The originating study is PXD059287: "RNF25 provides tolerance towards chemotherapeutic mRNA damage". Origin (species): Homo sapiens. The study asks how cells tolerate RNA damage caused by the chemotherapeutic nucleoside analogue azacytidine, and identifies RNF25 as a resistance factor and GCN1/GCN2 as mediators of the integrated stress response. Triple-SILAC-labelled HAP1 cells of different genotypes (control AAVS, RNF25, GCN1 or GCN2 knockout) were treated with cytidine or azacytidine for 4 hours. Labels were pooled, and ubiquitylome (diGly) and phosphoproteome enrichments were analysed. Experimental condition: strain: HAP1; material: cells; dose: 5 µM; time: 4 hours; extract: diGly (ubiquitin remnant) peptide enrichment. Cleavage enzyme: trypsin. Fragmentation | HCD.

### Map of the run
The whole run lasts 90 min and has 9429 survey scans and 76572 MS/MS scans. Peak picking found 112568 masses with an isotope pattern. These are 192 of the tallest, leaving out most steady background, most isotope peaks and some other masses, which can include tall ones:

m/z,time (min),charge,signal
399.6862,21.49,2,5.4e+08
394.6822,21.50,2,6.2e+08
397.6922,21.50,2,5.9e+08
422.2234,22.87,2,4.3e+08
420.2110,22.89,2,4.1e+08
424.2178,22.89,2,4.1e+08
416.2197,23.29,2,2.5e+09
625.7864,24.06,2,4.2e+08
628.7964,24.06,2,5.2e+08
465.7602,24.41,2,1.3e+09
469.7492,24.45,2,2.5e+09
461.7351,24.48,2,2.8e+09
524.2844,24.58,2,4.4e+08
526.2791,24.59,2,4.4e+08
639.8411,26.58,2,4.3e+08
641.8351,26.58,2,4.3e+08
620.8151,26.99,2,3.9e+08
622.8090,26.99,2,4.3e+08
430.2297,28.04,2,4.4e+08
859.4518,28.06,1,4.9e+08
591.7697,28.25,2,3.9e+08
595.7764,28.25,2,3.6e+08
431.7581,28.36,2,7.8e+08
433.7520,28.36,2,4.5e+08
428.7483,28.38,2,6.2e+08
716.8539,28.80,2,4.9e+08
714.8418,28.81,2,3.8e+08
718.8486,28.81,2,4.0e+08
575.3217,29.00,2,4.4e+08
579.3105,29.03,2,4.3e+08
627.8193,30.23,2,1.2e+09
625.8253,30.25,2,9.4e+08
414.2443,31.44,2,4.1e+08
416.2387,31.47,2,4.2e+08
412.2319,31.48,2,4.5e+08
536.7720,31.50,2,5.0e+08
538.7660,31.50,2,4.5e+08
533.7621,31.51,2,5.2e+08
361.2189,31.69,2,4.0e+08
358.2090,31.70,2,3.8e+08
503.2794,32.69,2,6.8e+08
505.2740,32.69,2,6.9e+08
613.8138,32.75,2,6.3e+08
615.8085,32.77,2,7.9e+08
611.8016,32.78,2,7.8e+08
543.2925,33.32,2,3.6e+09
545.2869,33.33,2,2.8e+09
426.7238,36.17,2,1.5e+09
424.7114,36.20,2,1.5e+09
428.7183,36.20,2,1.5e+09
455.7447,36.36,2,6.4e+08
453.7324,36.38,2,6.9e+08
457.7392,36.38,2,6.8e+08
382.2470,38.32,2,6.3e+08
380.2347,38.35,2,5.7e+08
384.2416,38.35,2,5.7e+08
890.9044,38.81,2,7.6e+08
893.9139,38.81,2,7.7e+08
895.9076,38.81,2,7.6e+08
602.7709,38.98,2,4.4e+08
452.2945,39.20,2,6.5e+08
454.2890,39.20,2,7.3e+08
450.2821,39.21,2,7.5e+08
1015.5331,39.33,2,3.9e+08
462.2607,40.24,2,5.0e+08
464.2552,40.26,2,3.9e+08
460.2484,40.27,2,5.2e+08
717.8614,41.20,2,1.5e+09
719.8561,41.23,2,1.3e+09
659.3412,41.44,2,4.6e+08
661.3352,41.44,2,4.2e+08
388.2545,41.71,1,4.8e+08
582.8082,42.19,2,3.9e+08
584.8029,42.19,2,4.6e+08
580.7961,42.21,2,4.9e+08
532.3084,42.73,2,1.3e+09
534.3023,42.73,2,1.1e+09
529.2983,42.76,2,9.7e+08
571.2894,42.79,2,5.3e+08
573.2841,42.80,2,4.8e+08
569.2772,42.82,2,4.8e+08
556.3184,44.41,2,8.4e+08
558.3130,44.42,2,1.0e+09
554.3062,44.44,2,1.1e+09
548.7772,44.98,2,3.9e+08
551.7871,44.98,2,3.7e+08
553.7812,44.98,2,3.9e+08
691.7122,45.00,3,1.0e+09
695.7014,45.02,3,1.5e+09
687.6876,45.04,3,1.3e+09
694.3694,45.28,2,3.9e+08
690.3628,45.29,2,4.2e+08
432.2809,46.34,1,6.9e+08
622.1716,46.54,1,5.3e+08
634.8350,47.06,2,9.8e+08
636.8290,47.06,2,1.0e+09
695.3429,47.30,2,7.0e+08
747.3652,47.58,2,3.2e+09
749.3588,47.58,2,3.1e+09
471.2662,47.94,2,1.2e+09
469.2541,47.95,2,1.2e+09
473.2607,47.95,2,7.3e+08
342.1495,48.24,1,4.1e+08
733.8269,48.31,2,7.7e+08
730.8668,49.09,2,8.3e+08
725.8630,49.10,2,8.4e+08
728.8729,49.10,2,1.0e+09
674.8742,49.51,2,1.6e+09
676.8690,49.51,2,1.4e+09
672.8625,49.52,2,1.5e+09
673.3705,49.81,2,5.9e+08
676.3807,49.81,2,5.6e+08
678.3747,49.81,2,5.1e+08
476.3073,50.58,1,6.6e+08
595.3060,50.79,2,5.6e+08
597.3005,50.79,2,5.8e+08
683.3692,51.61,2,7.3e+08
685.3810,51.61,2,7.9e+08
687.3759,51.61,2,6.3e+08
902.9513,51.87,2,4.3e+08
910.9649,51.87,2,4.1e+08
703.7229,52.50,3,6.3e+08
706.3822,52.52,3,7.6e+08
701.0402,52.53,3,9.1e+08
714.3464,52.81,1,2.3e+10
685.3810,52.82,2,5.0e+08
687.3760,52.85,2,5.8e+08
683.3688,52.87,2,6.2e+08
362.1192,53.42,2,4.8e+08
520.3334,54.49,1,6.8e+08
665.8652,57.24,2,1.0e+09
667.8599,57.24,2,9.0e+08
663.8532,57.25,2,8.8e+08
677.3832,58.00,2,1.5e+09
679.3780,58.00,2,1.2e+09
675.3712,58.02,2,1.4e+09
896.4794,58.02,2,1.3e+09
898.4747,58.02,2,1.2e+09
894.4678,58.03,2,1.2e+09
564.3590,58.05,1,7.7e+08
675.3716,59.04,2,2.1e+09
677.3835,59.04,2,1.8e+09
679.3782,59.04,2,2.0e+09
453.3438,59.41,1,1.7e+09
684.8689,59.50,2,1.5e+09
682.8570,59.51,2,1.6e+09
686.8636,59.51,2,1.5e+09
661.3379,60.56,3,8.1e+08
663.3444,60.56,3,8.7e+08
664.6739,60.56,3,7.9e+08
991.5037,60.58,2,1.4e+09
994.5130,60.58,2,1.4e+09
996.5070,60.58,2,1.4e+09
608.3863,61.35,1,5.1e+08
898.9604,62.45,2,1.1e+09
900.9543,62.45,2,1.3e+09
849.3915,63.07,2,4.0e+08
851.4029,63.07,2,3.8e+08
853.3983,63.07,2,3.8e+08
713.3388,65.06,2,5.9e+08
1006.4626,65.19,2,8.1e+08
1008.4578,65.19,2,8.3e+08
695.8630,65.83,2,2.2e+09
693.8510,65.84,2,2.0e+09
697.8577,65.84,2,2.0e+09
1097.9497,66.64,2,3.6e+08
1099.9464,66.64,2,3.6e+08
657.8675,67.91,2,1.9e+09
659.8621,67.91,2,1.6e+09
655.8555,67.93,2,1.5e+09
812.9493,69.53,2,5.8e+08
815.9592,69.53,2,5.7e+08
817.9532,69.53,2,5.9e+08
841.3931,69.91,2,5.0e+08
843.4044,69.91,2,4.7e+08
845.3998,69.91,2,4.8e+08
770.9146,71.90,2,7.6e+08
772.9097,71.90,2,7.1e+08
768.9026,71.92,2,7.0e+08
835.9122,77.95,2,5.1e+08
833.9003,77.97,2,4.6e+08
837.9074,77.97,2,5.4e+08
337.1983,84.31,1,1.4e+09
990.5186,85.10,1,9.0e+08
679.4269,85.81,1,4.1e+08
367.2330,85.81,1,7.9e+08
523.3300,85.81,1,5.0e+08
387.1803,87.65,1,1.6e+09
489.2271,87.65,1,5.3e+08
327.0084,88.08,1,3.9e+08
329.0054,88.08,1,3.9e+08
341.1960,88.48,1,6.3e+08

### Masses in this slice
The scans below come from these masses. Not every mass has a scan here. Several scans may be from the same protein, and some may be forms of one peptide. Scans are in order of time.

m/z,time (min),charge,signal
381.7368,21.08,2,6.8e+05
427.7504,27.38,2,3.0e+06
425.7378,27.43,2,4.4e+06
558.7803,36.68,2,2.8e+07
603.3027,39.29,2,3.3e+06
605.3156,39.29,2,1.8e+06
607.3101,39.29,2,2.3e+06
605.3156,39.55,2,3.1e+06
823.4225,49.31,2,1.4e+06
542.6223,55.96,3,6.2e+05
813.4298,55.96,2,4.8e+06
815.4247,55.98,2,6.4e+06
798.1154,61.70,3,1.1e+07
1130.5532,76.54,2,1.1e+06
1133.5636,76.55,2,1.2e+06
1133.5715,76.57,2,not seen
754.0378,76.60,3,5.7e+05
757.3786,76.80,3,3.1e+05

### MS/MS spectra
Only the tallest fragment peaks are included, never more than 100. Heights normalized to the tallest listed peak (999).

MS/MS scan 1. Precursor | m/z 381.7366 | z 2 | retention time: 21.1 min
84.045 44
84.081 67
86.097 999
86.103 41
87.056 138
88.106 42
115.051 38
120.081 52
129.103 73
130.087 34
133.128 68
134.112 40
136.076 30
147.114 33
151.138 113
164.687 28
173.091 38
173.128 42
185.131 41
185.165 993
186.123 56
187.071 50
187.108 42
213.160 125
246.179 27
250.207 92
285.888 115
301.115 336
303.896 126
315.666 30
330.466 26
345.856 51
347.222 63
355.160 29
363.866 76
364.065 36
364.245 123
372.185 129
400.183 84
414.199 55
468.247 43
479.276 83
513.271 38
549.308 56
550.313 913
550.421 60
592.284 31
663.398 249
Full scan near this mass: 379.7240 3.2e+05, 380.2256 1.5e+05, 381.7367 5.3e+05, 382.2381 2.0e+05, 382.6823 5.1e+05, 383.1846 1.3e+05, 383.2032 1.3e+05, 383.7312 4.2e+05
Assigned peaks:
m/z 151.138: y1 +K[+4.0251]
m/z 250.207: y2 +V
m/z 479.276: y4 +DN
m/z 550.313: y5 +A
m/z 663.398: y6 +I
m/z 213.160: b2 +VI
m/z 513.271: b5 +ADN
m/z 133.128: y1-H2O
m/z 134.112: y1-NH3
m/z 347.222: y3-NH3
m/z 185.165: a2
m/z 187.071: internal-AD
m/z 301.115: internal-ADN
m/z 400.183: internal-ADNV
m/z 414.199: internal-IADN
m/z 86.097: imm L/I
m/z 87.056: imm N
Peptide call: VIADNVK[+4.0251]
Est. probability: 99%

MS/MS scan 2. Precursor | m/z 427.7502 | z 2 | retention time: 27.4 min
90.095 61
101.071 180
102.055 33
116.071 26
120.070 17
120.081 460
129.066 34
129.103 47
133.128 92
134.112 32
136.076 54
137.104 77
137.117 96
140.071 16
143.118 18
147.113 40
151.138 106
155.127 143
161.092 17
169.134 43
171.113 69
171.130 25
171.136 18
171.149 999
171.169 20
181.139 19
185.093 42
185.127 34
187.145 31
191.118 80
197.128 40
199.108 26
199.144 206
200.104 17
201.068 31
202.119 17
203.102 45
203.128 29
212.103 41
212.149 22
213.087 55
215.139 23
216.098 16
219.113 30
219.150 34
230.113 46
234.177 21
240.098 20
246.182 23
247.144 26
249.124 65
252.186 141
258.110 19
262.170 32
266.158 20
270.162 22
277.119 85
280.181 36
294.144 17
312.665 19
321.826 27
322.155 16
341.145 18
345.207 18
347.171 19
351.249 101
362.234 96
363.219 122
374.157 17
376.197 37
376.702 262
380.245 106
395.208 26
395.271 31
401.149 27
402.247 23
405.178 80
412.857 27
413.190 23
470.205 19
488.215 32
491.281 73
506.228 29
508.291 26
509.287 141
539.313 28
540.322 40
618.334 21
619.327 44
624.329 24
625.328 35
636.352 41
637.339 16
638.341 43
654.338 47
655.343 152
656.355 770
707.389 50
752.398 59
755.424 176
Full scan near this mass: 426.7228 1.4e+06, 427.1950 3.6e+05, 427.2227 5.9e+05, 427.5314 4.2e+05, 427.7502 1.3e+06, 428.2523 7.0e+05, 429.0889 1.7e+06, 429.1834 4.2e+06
Assigned peaks:
m/z 151.138: y1 +K[+4.0251]
m/z 252.186: y2 +T
m/z 380.245: y3 +Q
m/z 509.287: y4 +E
m/z 656.355: y5 +F
m/z 755.424: y6 +V
m/z 199.144: b2 +VV
m/z 133.128: y1-H2O
m/z 134.112: y1-NH3
m/z 234.177: y2-H2O
m/z 362.234: y3-H2O
m/z 363.219: y3-NH3
m/z 491.281: y4-H2O
m/z 638.341: y5-H2O
m/z 171.149: a2
m/z 202.119: internal-QT-CO
m/z 212.103: internal-QT-H2O
m/z 219.150: internal-VF-CO
m/z 230.113: internal-QT
m/z 240.098: internal-EQ-H2O
m/z 247.144: internal-VF
m/z 249.124: internal-FE-CO
m/z 258.110: internal-EQ
m/z 277.119: internal-FE
m/z 405.178: internal-FEQ
m/z 506.228: internal-FEQT
m/z 101.071: imm Q
m/z 102.055: imm E
m/z 120.081: imm F
Peptide call: VVFEQTK[+4.0251]
Est. probability: 99%

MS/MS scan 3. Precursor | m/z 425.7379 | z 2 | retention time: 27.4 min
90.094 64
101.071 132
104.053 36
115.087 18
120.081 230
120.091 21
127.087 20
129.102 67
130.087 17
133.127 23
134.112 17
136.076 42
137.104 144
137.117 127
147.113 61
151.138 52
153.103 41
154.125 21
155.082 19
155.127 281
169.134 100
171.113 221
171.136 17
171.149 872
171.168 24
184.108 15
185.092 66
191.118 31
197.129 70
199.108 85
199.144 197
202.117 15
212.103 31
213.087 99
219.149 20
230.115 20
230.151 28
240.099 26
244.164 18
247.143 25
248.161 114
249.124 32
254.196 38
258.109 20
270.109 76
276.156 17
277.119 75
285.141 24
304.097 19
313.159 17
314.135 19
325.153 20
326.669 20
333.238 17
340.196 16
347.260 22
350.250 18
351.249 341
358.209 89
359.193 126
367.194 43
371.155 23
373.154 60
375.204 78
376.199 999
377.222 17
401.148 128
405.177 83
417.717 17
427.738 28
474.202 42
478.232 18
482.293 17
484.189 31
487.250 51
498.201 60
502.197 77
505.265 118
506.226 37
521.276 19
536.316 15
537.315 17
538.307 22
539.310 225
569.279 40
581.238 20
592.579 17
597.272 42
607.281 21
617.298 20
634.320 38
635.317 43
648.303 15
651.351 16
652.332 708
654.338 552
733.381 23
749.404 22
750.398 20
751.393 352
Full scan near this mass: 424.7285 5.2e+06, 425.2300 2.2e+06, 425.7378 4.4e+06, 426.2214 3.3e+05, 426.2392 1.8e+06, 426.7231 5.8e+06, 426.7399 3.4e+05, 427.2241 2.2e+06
Compared with scan 2, the neutral mass is about 4.02 Da lighter. Shared peaks include scan 2's b2. Moved by the same mass: that scan's y1 to 147.113, y2 to 248.161, y4 to 505.265, y5 to 652.332, y6 to 751.393.
Assigned peaks:
m/z 147.113: y1 +K
m/z 248.161: y2 +T
m/z 505.265: y4 +EQ
m/z 652.332: y5 +F
m/z 326.669: y5++
m/z 751.393: y6 +V
m/z 376.199: y6++
m/z 199.144: b2 +VV
m/z 129.102: y1-H2O
m/z 130.087: y1-NH3
m/z 230.151: y2-H2O
m/z 358.209: y3-H2O
m/z 359.193: y3-NH3
m/z 487.250: y4-H2O
m/z 634.320: y5-H2O
m/z 733.381: y6-H2O
m/z 367.194: y6-H2O++
m/z 171.149: a2
m/z 202.117: internal-QT-CO
m/z 212.103: internal-QT-H2O
m/z 219.149: internal-VF-CO
m/z 230.115: internal-QT
m/z 240.099: internal-EQ-H2O
m/z 247.143: internal-VF
m/z 249.124: internal-FE-CO
m/z 258.109: internal-EQ
m/z 277.119: internal-FE
m/z 405.177: internal-FEQ
m/z 506.226: internal-FEQT
m/z 101.071: imm Q
m/z 120.081: imm F
Peptide call: VVFEQTK
Est. probability: 95%

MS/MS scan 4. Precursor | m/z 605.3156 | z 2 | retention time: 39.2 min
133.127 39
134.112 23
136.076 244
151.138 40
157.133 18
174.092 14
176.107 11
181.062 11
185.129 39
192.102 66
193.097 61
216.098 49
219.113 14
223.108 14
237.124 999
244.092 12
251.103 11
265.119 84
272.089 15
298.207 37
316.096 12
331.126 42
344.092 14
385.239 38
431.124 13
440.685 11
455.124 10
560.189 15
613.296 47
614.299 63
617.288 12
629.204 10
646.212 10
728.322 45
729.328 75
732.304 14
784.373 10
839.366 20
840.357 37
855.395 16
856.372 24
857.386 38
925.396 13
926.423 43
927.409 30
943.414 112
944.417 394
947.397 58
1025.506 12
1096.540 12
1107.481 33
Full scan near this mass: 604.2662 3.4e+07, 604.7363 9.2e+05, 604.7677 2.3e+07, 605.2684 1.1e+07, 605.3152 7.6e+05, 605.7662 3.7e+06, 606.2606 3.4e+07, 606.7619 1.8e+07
Assigned peaks:
m/z 151.138: y1 +K[+4.0251]
m/z 855.395: y6
m/z 1025.506: y8 +VA
m/z 1096.540: y9 +A
m/z 185.129: b2 +IA
m/z 133.127: y1-H2O
m/z 134.112: y1-NH3
m/z 157.133: a2
m/z 136.076: imm Y
Peptide call: IAVAAQNC[+125.0477]YK[+4.0251]
Est. probability: 90%

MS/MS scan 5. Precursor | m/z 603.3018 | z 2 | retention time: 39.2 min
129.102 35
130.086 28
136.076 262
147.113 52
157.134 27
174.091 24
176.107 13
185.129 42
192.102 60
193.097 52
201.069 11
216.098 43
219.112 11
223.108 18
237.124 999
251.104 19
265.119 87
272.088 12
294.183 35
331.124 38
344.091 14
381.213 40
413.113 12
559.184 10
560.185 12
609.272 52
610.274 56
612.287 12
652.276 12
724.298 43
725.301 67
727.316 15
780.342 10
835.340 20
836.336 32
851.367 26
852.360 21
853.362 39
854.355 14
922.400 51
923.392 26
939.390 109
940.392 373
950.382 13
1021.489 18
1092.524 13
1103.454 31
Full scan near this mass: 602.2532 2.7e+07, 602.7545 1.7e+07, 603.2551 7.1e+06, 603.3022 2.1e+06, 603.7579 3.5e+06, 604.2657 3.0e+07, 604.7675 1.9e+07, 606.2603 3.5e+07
Against scan 4, this peptide measures about 4.03 Da lighter. Shared peaks include that scan's b2. Moved by the same mass: that scan's y1 to 147.113, y6 to 851.367, y8 to 1021.489, y9 to 1092.524.
Assigned peaks:
m/z 147.113: y1 +K
m/z 652.276: y4 +NC[+125.0477]Y
m/z 780.342: y5 +Q
m/z 851.367: y6 +A
m/z 922.400: y7 +A
m/z 1021.489: y8 +V
m/z 1092.524: y9 +A
m/z 185.129: b2 +IA
m/z 129.102: y1-H2O
m/z 130.086: y1-NH3
m/z 157.134: a2
m/z 136.076: imm Y
Peptide call: IAVAAQNC[+125.0477]YK
Est. probability: 90%

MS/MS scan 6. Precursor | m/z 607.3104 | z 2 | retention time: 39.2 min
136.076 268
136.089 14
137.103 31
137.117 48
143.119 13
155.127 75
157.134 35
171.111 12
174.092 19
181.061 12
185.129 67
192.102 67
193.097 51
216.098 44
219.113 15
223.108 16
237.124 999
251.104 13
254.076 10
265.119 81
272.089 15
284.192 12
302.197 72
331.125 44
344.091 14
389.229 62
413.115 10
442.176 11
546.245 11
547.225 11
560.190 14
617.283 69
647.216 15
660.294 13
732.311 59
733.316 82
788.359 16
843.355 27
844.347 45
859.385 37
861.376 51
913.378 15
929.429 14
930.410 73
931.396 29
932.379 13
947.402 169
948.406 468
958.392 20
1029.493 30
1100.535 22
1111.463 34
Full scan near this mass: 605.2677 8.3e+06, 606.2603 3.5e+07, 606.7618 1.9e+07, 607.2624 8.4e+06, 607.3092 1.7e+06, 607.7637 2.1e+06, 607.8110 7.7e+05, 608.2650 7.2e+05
Compared with scan 5, the neutral mass is about 8.02 Da heavier. Shared peaks include that scan's b2. Moved by the same mass: that scan's y1 to 155.127, y4 to 660.294, y5 to 788.359, y6 to 859.385, y7 to 930.410.
Assigned peaks:
m/z 155.127: y1 +K[+8.0142]
m/z 546.245: y3 +C[+125.0477]Y
m/z 660.294: y4 +N
m/z 788.359: y5 +Q
m/z 859.385: y6 +A
m/z 930.410: y7 +A
m/z 1029.493: y8 +V
m/z 1100.535: y9 +A
m/z 185.129: b2 +IA
m/z 284.192: b3 +V
m/z 137.117: y1-H2O
m/z 913.378: y7-NH3
m/z 157.134: a2
m/z 136.076: imm Y
Peptide call: IAVAAQNC[+125.0477]YK[+8.0142]
Est. probability: 90%

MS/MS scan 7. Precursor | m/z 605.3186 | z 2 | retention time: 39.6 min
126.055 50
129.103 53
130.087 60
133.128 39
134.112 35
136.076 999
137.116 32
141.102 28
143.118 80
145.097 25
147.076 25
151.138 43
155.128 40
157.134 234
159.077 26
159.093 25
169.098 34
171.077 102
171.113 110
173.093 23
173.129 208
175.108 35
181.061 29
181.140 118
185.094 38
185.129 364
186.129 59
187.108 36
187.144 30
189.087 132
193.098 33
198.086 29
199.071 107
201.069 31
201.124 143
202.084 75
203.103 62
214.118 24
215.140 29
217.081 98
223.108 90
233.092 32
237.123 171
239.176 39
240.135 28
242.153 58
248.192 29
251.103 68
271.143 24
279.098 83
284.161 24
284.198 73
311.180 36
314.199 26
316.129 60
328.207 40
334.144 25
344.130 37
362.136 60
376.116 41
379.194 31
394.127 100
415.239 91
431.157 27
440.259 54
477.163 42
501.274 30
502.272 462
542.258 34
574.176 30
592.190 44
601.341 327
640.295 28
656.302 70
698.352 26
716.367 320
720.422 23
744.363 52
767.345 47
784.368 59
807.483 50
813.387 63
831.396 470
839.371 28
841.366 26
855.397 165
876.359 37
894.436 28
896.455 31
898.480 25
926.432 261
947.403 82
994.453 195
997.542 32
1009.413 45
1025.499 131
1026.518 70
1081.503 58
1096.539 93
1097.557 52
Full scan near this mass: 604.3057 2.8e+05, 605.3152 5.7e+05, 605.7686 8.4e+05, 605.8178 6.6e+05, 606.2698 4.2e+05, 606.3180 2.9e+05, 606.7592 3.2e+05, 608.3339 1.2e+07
The same precursor as scan 4 and at about the same time. Shared peaks include scan 4's b2, y1, y6, y8 and y9.
Assigned peaks:
m/z 151.138: y1 +K[+4.0251]
m/z 314.199: y2 +Y
m/z 542.258: y3 +C[+125.0477]
m/z 656.302: y4 +N
m/z 784.368: y5 +Q
m/z 855.397: y6 +A
m/z 926.432: y7 +A
m/z 1025.499: y8 +V
m/z 1096.539: y9 +A
m/z 185.129: b2 +IA
m/z 284.198: b3 +V
m/z 133.128: y1-H2O
m/z 134.112: y1-NH3
m/z 157.134: a2
m/z 136.076: imm Y
Peptide call: IAVAAQNC[+125.0477]YK[+4.0251]
Est. probability: 90%

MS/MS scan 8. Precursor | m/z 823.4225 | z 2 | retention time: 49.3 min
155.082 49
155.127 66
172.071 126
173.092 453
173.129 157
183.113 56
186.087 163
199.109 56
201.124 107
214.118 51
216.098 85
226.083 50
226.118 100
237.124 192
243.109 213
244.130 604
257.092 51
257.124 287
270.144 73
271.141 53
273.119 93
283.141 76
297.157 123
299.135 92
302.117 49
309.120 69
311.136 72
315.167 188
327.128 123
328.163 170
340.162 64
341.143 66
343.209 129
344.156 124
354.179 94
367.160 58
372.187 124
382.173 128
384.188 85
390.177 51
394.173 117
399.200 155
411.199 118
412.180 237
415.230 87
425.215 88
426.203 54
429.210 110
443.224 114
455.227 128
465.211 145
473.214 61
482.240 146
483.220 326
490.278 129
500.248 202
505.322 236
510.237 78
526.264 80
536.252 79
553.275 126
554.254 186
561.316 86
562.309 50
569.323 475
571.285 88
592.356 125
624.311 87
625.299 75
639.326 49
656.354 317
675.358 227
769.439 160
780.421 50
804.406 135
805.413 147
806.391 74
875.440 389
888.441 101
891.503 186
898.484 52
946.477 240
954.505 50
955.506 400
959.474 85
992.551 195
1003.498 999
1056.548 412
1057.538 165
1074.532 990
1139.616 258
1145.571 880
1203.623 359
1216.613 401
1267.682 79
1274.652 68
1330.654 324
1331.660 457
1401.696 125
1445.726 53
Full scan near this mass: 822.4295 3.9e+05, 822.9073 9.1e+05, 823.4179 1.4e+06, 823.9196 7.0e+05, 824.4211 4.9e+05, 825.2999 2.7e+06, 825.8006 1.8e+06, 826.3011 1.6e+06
Assigned peaks:
m/z 155.127: y1 +K[+8.0142]
m/z 569.323: y5
m/z 656.354: y6 +S
m/z 769.439: y7 +I
m/z 898.484: y8 +E
m/z 955.506: y9 +G
m/z 1056.548: y10 +T
m/z 1203.623: y11 +F
m/z 1274.652: y12 +A
m/z 1331.660: y13 +G
m/z 1445.726: y14 +N
m/z 201.124: b2 +VT
m/z 315.167: b3 +N
m/z 372.187: b4 +G
m/z 443.224: b5 +A
m/z 505.322: y5-CH4SO
m/z 592.356: y6-CH4SO
m/z 639.326: y6-NH3
m/z 891.503: y9-CH4SO
m/z 992.551: y10-CH4SO
m/z 1139.616: y11-CH4SO
m/z 1267.682: y13-CH4SO
m/z 183.113: b2-H2O
m/z 297.157: b3-H2O
m/z 354.179: b4-H2O
m/z 425.215: b5-H2O
m/z 426.203: b5-NH3
m/z 173.129: a2
m/z 415.230: a5
m/z 243.109: internal-NGA
m/z 273.119: internal-TNG
m/z 302.117: internal-PGM[+15.9949]
m/z 344.156: internal-TNGA
m/z 390.177: internal-NGAF
Peptide call: VTNGAFTGEISPGM[+15.9949]IK[+8.0142]
Est. probability: 95%

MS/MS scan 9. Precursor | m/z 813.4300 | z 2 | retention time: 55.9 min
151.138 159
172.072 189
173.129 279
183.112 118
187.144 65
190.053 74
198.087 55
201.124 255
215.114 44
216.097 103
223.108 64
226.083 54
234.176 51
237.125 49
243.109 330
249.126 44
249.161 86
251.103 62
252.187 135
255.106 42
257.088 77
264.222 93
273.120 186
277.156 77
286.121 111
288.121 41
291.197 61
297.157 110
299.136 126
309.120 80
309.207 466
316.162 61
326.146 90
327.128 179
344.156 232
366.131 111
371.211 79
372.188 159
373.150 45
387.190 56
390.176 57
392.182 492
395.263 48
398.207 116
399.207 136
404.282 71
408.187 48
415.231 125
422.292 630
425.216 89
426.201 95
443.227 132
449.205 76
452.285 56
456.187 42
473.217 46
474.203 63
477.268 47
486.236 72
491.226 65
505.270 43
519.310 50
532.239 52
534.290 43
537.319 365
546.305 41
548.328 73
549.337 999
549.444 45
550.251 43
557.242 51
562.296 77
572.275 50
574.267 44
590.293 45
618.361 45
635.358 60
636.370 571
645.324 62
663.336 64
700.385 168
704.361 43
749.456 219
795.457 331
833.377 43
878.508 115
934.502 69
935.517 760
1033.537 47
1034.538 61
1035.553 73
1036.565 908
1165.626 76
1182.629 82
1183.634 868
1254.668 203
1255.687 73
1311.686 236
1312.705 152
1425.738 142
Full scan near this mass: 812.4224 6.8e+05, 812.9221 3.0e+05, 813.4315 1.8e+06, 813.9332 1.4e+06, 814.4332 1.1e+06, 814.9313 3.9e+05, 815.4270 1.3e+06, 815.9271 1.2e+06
Compared with scan 8, the neutral mass is about 19.99 Da lighter. Recurring here: scan 8's b2, b4 and b5. Moved by the same mass: scan 8's y5 to 549.337, y6 to 636.370, y7 to 749.456, y9 to 935.517, y10 to 1036.565.
Assigned peaks:
m/z 151.138: y1 +K[+4.0251]
m/z 264.222: y2 +I
m/z 395.263: y3 +M
m/z 452.285: y4 +G
m/z 549.337: y5 +P
m/z 636.370: y6 +S
m/z 749.456: y7 +I
m/z 935.517: y9 +GE
m/z 1036.565: y10 +T
m/z 1183.634: y11 +F
m/z 1254.668: y12 +A
m/z 1311.686: y13 +G
m/z 1425.738: y14 +N
m/z 201.124: b2 +VT
m/z 372.188: b4 +NG
m/z 443.227: b5 +A
m/z 590.293: b6 +F
m/z 618.361: y6-H2O
m/z 1165.626: y11-H2O
m/z 704.361: y14-H2O++
m/z 183.112: b2-H2O
m/z 297.157: b3-H2O
m/z 425.216: b5-H2O
m/z 426.201: b5-NH3
m/z 173.129: a2
m/z 415.231: a5
m/z 562.296: a6
m/z 172.072: internal-NG
m/z 198.087: internal-TN-H2O
m/z 216.097: internal-TN
m/z 243.109: internal-NGA
m/z 249.126: internal-FT
m/z 273.120: internal-TNG
m/z 286.121: internal-PGM
m/z 288.121: internal-TGE
m/z 344.156: internal-TNGA
m/z 387.190: internal-GEIS
m/z 390.176: internal-NGAF
m/z 399.207: internal-PGMI
Peptide call: VTNGAFTGEISPGMIK[+4.0251]
Est. probability: 99%

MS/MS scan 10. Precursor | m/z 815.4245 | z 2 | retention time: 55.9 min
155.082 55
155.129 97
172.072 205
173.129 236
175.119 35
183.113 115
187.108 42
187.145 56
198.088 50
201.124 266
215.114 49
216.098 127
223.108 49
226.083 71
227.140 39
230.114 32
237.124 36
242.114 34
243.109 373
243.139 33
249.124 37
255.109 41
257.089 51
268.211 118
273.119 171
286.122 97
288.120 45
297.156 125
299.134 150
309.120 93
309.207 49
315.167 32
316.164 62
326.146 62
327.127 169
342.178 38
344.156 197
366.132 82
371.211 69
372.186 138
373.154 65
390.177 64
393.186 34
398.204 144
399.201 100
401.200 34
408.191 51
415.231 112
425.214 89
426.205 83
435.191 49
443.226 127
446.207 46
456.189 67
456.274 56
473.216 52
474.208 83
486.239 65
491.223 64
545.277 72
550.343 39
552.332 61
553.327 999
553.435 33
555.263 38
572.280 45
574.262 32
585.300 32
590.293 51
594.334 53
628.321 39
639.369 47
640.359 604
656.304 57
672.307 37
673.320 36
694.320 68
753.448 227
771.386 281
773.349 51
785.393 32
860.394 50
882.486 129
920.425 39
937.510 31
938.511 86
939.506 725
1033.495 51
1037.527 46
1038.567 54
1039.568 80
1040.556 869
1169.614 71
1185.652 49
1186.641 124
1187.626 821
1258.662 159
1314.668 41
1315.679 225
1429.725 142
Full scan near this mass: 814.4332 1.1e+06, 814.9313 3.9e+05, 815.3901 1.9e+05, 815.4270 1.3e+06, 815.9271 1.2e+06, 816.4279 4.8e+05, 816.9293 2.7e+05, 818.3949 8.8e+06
Compared with scan 8, the neutral mass is about 16.00 Da lighter. The peaks in common include scan 8's b2, b3, b4, b5 and y1. Shifted by that mass: scan 8's y5 to 553.327, y6 to 640.359, y7 to 753.448, y8 to 882.486, y9 to 939.506.
Assigned peaks:
m/z 155.129: y1 +K[+8.0142]
m/z 268.211: y2 +I
m/z 456.274: y4 +GM
m/z 553.327: y5 +P
m/z 640.359: y6 +S
m/z 753.448: y7 +I
m/z 882.486: y8 +E
m/z 939.506: y9 +G
m/z 1040.556: y10 +T
m/z 1187.626: y11 +F
m/z 1258.662: y12 +A
m/z 1315.679: y13 +G
m/z 1429.725: y14 +N
m/z 201.124: b2 +VT
m/z 315.167: b3 +N
m/z 372.186: b4 +G
m/z 443.226: b5 +A
m/z 590.293: b6 +F
m/z 1169.614: y11-H2O
m/z 183.113: b2-H2O
m/z 297.156: b3-H2O
m/z 425.214: b5-H2O
m/z 572.280: b6-H2O
m/z 173.129: a2
m/z 415.231: a5
m/z 155.082: internal-PG
m/z 172.072: internal-NG
m/z 198.088: internal-TN-H2O
m/z 216.098: internal-TN
m/z 242.114: internal-SPG
m/z 243.109: internal-NGA
m/z 249.124: internal-FT
m/z 255.109: internal-TNG-H2O
m/z 273.119: internal-TNG
m/z 286.122: internal-PGM
m/z 288.120: internal-TGE
m/z 344.156: internal-TNGA
m/z 373.154: internal-SPGM
m/z 390.177: internal-NGAF
m/z 435.191: internal-FTGE
Peptide call: VTNGAFTGEISPGMIK[+8.0142]
Est. probability: 99%

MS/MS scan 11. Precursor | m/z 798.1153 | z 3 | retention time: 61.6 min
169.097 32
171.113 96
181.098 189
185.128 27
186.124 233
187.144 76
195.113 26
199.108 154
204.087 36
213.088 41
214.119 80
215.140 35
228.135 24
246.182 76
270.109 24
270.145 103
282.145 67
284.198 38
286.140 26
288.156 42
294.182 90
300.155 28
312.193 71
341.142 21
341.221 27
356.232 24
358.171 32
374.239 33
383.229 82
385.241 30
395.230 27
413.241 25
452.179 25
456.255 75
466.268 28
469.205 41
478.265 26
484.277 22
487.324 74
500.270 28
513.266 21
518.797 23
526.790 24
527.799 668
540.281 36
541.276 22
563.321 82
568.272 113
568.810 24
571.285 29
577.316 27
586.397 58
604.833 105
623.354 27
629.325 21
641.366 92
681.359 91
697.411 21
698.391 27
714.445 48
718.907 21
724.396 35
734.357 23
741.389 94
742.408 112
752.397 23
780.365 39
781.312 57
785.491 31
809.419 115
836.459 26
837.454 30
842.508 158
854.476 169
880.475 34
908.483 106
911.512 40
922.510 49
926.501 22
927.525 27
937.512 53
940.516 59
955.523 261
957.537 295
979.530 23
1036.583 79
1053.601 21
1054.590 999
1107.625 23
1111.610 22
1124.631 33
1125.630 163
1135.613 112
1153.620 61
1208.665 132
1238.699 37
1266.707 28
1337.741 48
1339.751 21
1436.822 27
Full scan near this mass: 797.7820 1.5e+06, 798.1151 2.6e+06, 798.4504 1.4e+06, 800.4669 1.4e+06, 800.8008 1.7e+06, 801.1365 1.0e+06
Assigned peaks: no assignments
Peptide call: unassigned

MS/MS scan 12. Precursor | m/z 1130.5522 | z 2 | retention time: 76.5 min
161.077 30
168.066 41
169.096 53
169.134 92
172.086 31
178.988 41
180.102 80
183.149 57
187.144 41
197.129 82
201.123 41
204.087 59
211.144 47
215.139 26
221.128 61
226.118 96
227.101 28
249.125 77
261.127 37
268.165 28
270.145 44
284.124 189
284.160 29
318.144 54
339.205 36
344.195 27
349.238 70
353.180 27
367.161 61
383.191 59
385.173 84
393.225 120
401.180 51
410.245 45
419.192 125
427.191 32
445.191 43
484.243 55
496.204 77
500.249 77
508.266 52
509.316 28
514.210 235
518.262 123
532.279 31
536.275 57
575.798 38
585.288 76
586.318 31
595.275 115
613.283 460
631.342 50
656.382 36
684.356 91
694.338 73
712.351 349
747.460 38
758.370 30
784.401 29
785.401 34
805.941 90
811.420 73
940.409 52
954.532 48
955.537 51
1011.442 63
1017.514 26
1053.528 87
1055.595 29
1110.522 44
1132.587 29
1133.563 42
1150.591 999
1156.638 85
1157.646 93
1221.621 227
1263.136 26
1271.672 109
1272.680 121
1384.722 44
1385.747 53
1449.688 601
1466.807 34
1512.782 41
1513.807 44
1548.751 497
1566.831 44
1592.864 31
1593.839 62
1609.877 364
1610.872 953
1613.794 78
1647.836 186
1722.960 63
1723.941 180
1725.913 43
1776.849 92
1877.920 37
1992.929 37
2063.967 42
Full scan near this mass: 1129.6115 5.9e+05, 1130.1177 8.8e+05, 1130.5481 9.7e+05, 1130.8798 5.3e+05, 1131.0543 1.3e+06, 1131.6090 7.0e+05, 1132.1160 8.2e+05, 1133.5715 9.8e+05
Assigned peaks:
m/z 393.225: y3 +FAR
m/z 784.401: y6 +YID
m/z 1053.528: y9 +PTA
m/z 1150.591: y10 +P
m/z 575.798: y10++
m/z 1221.621: y11 +A
m/z 1449.688: y12 +C[+125.0477]
m/z 1548.751: y13 +V
m/z 1647.836: y14 +V
m/z 1776.849: y15 +E
m/z 1877.920: y16 +T
m/z 1992.929: y17 +D
m/z 2063.967: y18 +A
m/z 197.129: b2 +VP
m/z 268.165: b3 +A
m/z 383.191: b4 +D
m/z 484.243: b5 +T
m/z 613.283: b6 +E
m/z 712.351: b7 +V
m/z 811.420: b8 +V
m/z 1110.522: b10 +C[+125.0477]A
m/z 1132.587: y10-H2O
m/z 1133.563: y10-NH3
m/z 595.275: b6-H2O
m/z 694.338: b7-H2O
m/z 169.134: a2
m/z 585.288: a6
m/z 684.356: a7
m/z 169.096: internal-PA
m/z 270.145: internal-PTA
m/z 284.124: internal-PAD
m/z 385.173: internal-PADT
m/z 445.191: internal-DTEV
Peptide call: VPADTEVVC[+125.0477]APPTAYIDFAR
Est. probability: 90%

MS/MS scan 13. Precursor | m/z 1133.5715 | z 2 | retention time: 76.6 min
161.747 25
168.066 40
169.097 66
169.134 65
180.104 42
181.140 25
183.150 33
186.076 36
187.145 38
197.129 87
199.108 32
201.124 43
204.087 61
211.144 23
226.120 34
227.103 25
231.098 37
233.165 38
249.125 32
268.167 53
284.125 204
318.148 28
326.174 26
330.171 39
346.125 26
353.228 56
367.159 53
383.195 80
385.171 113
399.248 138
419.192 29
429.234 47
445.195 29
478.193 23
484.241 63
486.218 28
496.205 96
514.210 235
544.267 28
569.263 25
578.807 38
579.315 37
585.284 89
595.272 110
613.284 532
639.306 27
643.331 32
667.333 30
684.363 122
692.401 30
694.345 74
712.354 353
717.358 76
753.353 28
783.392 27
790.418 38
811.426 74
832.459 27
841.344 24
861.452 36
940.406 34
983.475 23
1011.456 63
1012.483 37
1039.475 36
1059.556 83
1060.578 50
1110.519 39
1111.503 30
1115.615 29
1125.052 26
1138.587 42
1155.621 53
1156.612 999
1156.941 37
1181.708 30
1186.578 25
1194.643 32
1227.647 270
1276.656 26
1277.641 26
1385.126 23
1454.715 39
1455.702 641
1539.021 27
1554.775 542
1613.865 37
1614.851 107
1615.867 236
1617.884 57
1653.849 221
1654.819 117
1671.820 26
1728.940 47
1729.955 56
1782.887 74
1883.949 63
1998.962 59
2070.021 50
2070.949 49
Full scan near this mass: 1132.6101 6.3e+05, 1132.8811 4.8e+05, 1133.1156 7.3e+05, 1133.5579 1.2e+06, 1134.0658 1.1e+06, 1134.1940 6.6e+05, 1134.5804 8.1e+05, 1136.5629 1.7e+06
Relative to scan 12, the neutral mass is about 6.04 Da heavier. Shared peaks include scan 12's b2, b3, b4, b5, b6, b7, b8 and b10. Moved by the same mass, divided by the ion's charge: that scan's y9 to 1059.556, y10 to 1156.612, y10++ to 578.807, y11 to 1227.647, y12 to 1455.702.
Assigned peaks:
m/z 181.140: y1 +R[+6.0201]
m/z 399.248: y3 +FA
m/z 790.418: y6 +YID
m/z 861.452: y7 +A
m/z 1059.556: y9 +PT
m/z 1156.612: y10 +P
m/z 578.807: y10++
m/z 1227.647: y11 +A
m/z 1455.702: y12 +C[+125.0477]
m/z 1554.775: y13 +V
m/z 1653.849: y14 +V
m/z 1782.887: y15 +E
m/z 1883.949: y16 +T
m/z 1998.962: y17 +D
m/z 2070.021: y18 +A
m/z 197.129: b2 +VP
m/z 268.167: b3 +A
m/z 383.195: b4 +D
m/z 484.241: b5 +T
m/z 613.284: b6 +E
m/z 712.354: b7 +V
m/z 811.426: b8 +V
m/z 1039.475: b9 +C[+125.0477]
m/z 1110.519: b10 +A
m/z 1138.587: y10-H2O
m/z 595.272: b6-H2O
m/z 694.345: b7-H2O
m/z 169.134: a2
m/z 1125.052: precursor-NH3++
m/z 169.097: internal-PA
m/z 199.108: internal-PT
m/z 231.098: internal-TE
m/z 284.125: internal-PAD
m/z 346.125: internal-DTE
m/z 385.171: internal-PADT
m/z 429.234: internal-TEVV
m/z 445.195: internal-DTEV
Peptide call: VPADTEVVC[+125.0477]APPTAYIDFAR[+6.0201]
Est. probability: 90%

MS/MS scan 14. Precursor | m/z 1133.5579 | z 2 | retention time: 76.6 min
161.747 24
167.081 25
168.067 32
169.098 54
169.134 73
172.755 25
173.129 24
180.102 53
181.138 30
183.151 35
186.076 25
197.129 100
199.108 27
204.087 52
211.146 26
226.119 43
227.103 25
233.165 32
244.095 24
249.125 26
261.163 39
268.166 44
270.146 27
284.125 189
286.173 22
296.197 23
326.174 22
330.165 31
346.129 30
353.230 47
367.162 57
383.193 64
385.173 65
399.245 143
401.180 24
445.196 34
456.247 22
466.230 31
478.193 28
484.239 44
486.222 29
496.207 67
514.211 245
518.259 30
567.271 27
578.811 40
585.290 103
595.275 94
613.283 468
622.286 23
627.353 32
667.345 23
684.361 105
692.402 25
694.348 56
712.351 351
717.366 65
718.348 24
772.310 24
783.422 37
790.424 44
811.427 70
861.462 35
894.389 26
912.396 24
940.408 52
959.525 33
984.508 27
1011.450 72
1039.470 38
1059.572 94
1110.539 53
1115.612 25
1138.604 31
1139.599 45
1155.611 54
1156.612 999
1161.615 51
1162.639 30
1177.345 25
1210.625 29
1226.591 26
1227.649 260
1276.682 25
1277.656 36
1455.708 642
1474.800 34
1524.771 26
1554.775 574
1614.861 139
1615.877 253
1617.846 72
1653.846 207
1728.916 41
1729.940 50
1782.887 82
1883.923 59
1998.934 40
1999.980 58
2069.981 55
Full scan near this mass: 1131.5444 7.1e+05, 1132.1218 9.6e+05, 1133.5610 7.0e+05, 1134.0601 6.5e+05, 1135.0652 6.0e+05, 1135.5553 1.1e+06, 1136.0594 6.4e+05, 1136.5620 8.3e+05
The same precursor as scan 13 and at about the same time. Recurring here: that scan's y10++, y11, y12, y13, y14, y15, y16 and y18.
Assigned peaks:
m/z 181.138: y1 +R[+6.0201]
m/z 399.245: y3 +FA
m/z 627.353: y5 +ID
m/z 790.424: y6 +Y
m/z 861.462: y7 +A
m/z 1059.572: y9 +PT
m/z 1156.612: y10 +P
m/z 578.811: y10++
m/z 1227.649: y11 +A
m/z 1455.708: y12 +C[+125.0477]
m/z 1554.775: y13 +V
m/z 1653.846: y14 +V
m/z 1782.887: y15 +E
m/z 1883.923: y16 +T
m/z 2069.981: y18 +AD
m/z 197.129: b2 +VP
m/z 268.166: b3 +A
m/z 383.193: b4 +D
m/z 484.239: b5 +T
m/z 613.283: b6 +E
m/z 712.351: b7 +V
m/z 811.427: b8 +V
m/z 1039.470: b9 +C[+125.0477]
m/z 1138.604: y10-H2O
m/z 1139.599: y10-NH3
m/z 1210.625: y11-NH3
m/z 466.230: b5-H2O
m/z 595.275: b6-H2O
m/z 694.348: b7-H2O
m/z 169.134: a2
m/z 456.247: a5
m/z 585.290: a6
m/z 684.361: a7
m/z 783.422: a8
m/z 169.098: internal-PA
m/z 199.108: internal-PT
m/z 270.146: internal-PTA
m/z 284.125: internal-PAD
m/z 330.165: internal-TEV
m/z 385.173: internal-PADT
m/z 445.196: internal-DTEV
Peptide call: VPADTEVVC[+125.0477]APPTAYIDFAR[+6.0201]
Est. probability: 90%

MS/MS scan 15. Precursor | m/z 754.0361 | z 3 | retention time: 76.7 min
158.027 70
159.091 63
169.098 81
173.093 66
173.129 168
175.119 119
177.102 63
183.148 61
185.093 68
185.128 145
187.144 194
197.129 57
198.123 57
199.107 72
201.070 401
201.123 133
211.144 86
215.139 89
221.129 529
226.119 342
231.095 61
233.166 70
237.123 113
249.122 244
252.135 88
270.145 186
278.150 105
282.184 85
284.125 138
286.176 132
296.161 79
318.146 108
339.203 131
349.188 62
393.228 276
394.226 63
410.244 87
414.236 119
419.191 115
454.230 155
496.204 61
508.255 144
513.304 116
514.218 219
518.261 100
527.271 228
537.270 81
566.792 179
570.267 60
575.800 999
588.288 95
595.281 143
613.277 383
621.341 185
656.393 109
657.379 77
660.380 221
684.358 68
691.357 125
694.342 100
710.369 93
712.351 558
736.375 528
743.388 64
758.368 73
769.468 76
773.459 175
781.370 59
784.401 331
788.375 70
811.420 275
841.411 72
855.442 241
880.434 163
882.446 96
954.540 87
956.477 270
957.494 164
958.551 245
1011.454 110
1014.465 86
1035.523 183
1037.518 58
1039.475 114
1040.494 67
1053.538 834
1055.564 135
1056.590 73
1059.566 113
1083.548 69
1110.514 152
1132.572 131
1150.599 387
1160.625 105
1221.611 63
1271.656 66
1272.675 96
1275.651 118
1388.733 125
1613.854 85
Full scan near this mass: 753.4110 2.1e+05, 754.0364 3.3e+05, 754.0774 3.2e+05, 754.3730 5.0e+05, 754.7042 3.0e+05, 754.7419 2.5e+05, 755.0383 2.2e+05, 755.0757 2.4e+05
The same neutral mass as scan 12, at another charge and at about the same time. Recurring here: scan 12's b8, b10, y3, y6, y9, y10, y10++ and y11.
Assigned peaks:
m/z 175.119: y1 +R
m/z 393.228: y3 +FA
m/z 508.255: y4 +D
m/z 621.341: y5 +I
m/z 784.401: y6 +Y
m/z 855.442: y7 +A
m/z 956.477: y8 +T
m/z 1053.538: y9 +P
m/z 527.271: y9++
m/z 1150.599: y10 +P
m/z 575.800: y10++
m/z 1221.611: y11 +A
m/z 197.129: b2 +VP
m/z 613.277: b6
m/z 712.351: b7 +V
m/z 811.420: b8 +V
m/z 1039.475: b9 +C[+125.0477]
m/z 1110.514: b10 +A
m/z 1035.523: y9-H2O
m/z 518.261: y9-H2O++
m/z 1132.572: y10-H2O
m/z 566.792: y10-H2O++
m/z 880.434: y15-NH3++
m/z 595.281: b6-H2O
m/z 694.342: b7-H2O
m/z 684.358: a7
m/z 169.098: internal-PA
m/z 173.093: internal-TA
m/z 199.107: internal-PT
m/z 252.135: internal-PTA-H2O
m/z 270.145: internal-PTA
m/z 278.150: internal-PPT-H2O
m/z 284.125: internal-PAD
m/z 296.161: internal-PPT
m/z 514.218: internal-PADTE
Peptide call: VPADTEVVC[+125.0477]APPTAYIDFAR
Est. probability: 90%

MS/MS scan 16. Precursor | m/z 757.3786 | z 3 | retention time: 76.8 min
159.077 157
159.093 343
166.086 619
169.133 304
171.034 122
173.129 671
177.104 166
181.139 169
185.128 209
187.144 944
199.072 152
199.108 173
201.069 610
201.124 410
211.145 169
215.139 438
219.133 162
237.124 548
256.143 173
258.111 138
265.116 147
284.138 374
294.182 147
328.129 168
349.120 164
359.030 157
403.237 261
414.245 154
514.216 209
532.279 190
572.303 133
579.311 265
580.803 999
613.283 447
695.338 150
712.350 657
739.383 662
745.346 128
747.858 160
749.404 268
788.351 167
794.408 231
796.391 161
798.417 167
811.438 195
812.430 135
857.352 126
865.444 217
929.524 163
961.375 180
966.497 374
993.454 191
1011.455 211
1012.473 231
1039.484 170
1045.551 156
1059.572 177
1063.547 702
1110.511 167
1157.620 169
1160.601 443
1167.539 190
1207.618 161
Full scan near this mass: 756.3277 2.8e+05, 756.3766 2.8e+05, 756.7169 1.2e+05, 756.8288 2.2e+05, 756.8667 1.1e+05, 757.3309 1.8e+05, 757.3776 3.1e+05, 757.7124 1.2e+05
Compared with scan 12, the neutral mass is about 10.02 Da heavier. Recurring here: that scan's b6, b7 and b10. Shifted by that mass, divided by the ion's charge: that scan's y6 to 794.408, y9 to 1063.547, y10 to 1160.601, y10++ to 580.803.
Assigned peaks:
m/z 185.128: y1 +R[+10.0083]
m/z 403.237: y3 +FA
m/z 794.408: y6 +YID
m/z 865.444: y7 +A
m/z 966.497: y8 +T
m/z 1063.547: y9 +P
m/z 532.279: y9++
m/z 1160.601: y10 +P
m/z 580.803: y10++
m/z 613.283: b6
m/z 712.350: b7 +V
m/z 1039.484: b9 +VC[+125.0477]
m/z 1110.511: b10 +A
m/z 1045.551: y9-H2O
m/z 993.454: y17-NH3++
m/z 169.133: a2
m/z 514.216: internal-PADTE
Peptide call: VPADTEVVC[+125.0477]APPTAYIDFAR[+10.0083]
Est. probability: 90%

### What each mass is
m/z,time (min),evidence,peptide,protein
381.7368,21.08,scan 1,VIADNVK[+4.0251],TPI1
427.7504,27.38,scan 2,VVFEQTK[+4.0251],TPI1
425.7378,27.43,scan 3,VVFEQTK,TPI1
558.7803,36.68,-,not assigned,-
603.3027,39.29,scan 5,IAVAAQNC[+125.0477]YK,TPI1
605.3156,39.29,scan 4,IAVAAQNC[+125.0477]YK[+4.0251],TPI1
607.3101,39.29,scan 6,IAVAAQNC[+125.0477]YK[+8.0142],TPI1
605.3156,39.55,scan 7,IAVAAQNC[+125.0477]YK[+4.0251],TPI1
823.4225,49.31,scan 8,VTNGAFTGEISPGM[+15.9949]IK[+8.0142],TPI1
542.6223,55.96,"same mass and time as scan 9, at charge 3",VTNGAFTGEISPGMIK[+4.0251],TPI1
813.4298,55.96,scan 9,VTNGAFTGEISPGMIK[+4.0251],TPI1
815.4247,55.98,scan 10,VTNGAFTGEISPGMIK[+8.0142],TPI1
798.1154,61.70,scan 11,not assigned,-
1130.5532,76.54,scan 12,VPADTEVVC[+125.0477]APPTAYIDFAR,TPI1
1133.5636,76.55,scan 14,VPADTEVVC[+125.0477]APPTAYIDFAR[+6.0201],TPI1
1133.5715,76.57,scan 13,VPADTEVVC[+125.0477]APPTAYIDFAR[+6.0201],TPI1
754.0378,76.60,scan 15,VPADTEVVC[+125.0477]APPTAYIDFAR,TPI1
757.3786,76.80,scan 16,VPADTEVVC[+125.0477]APPTAYIDFAR[+10.0083],TPI1

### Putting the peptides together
- Scans 1, 2, 3, 4, 5, 6, 7, 8, 9, 10, 12, 13, 14, 15 and 16: 5 peptides of Triosephosphate isomerase (TPI1, P60174). These scans cover residues 34-53, 60-85 and 143-156 of its 249 residues.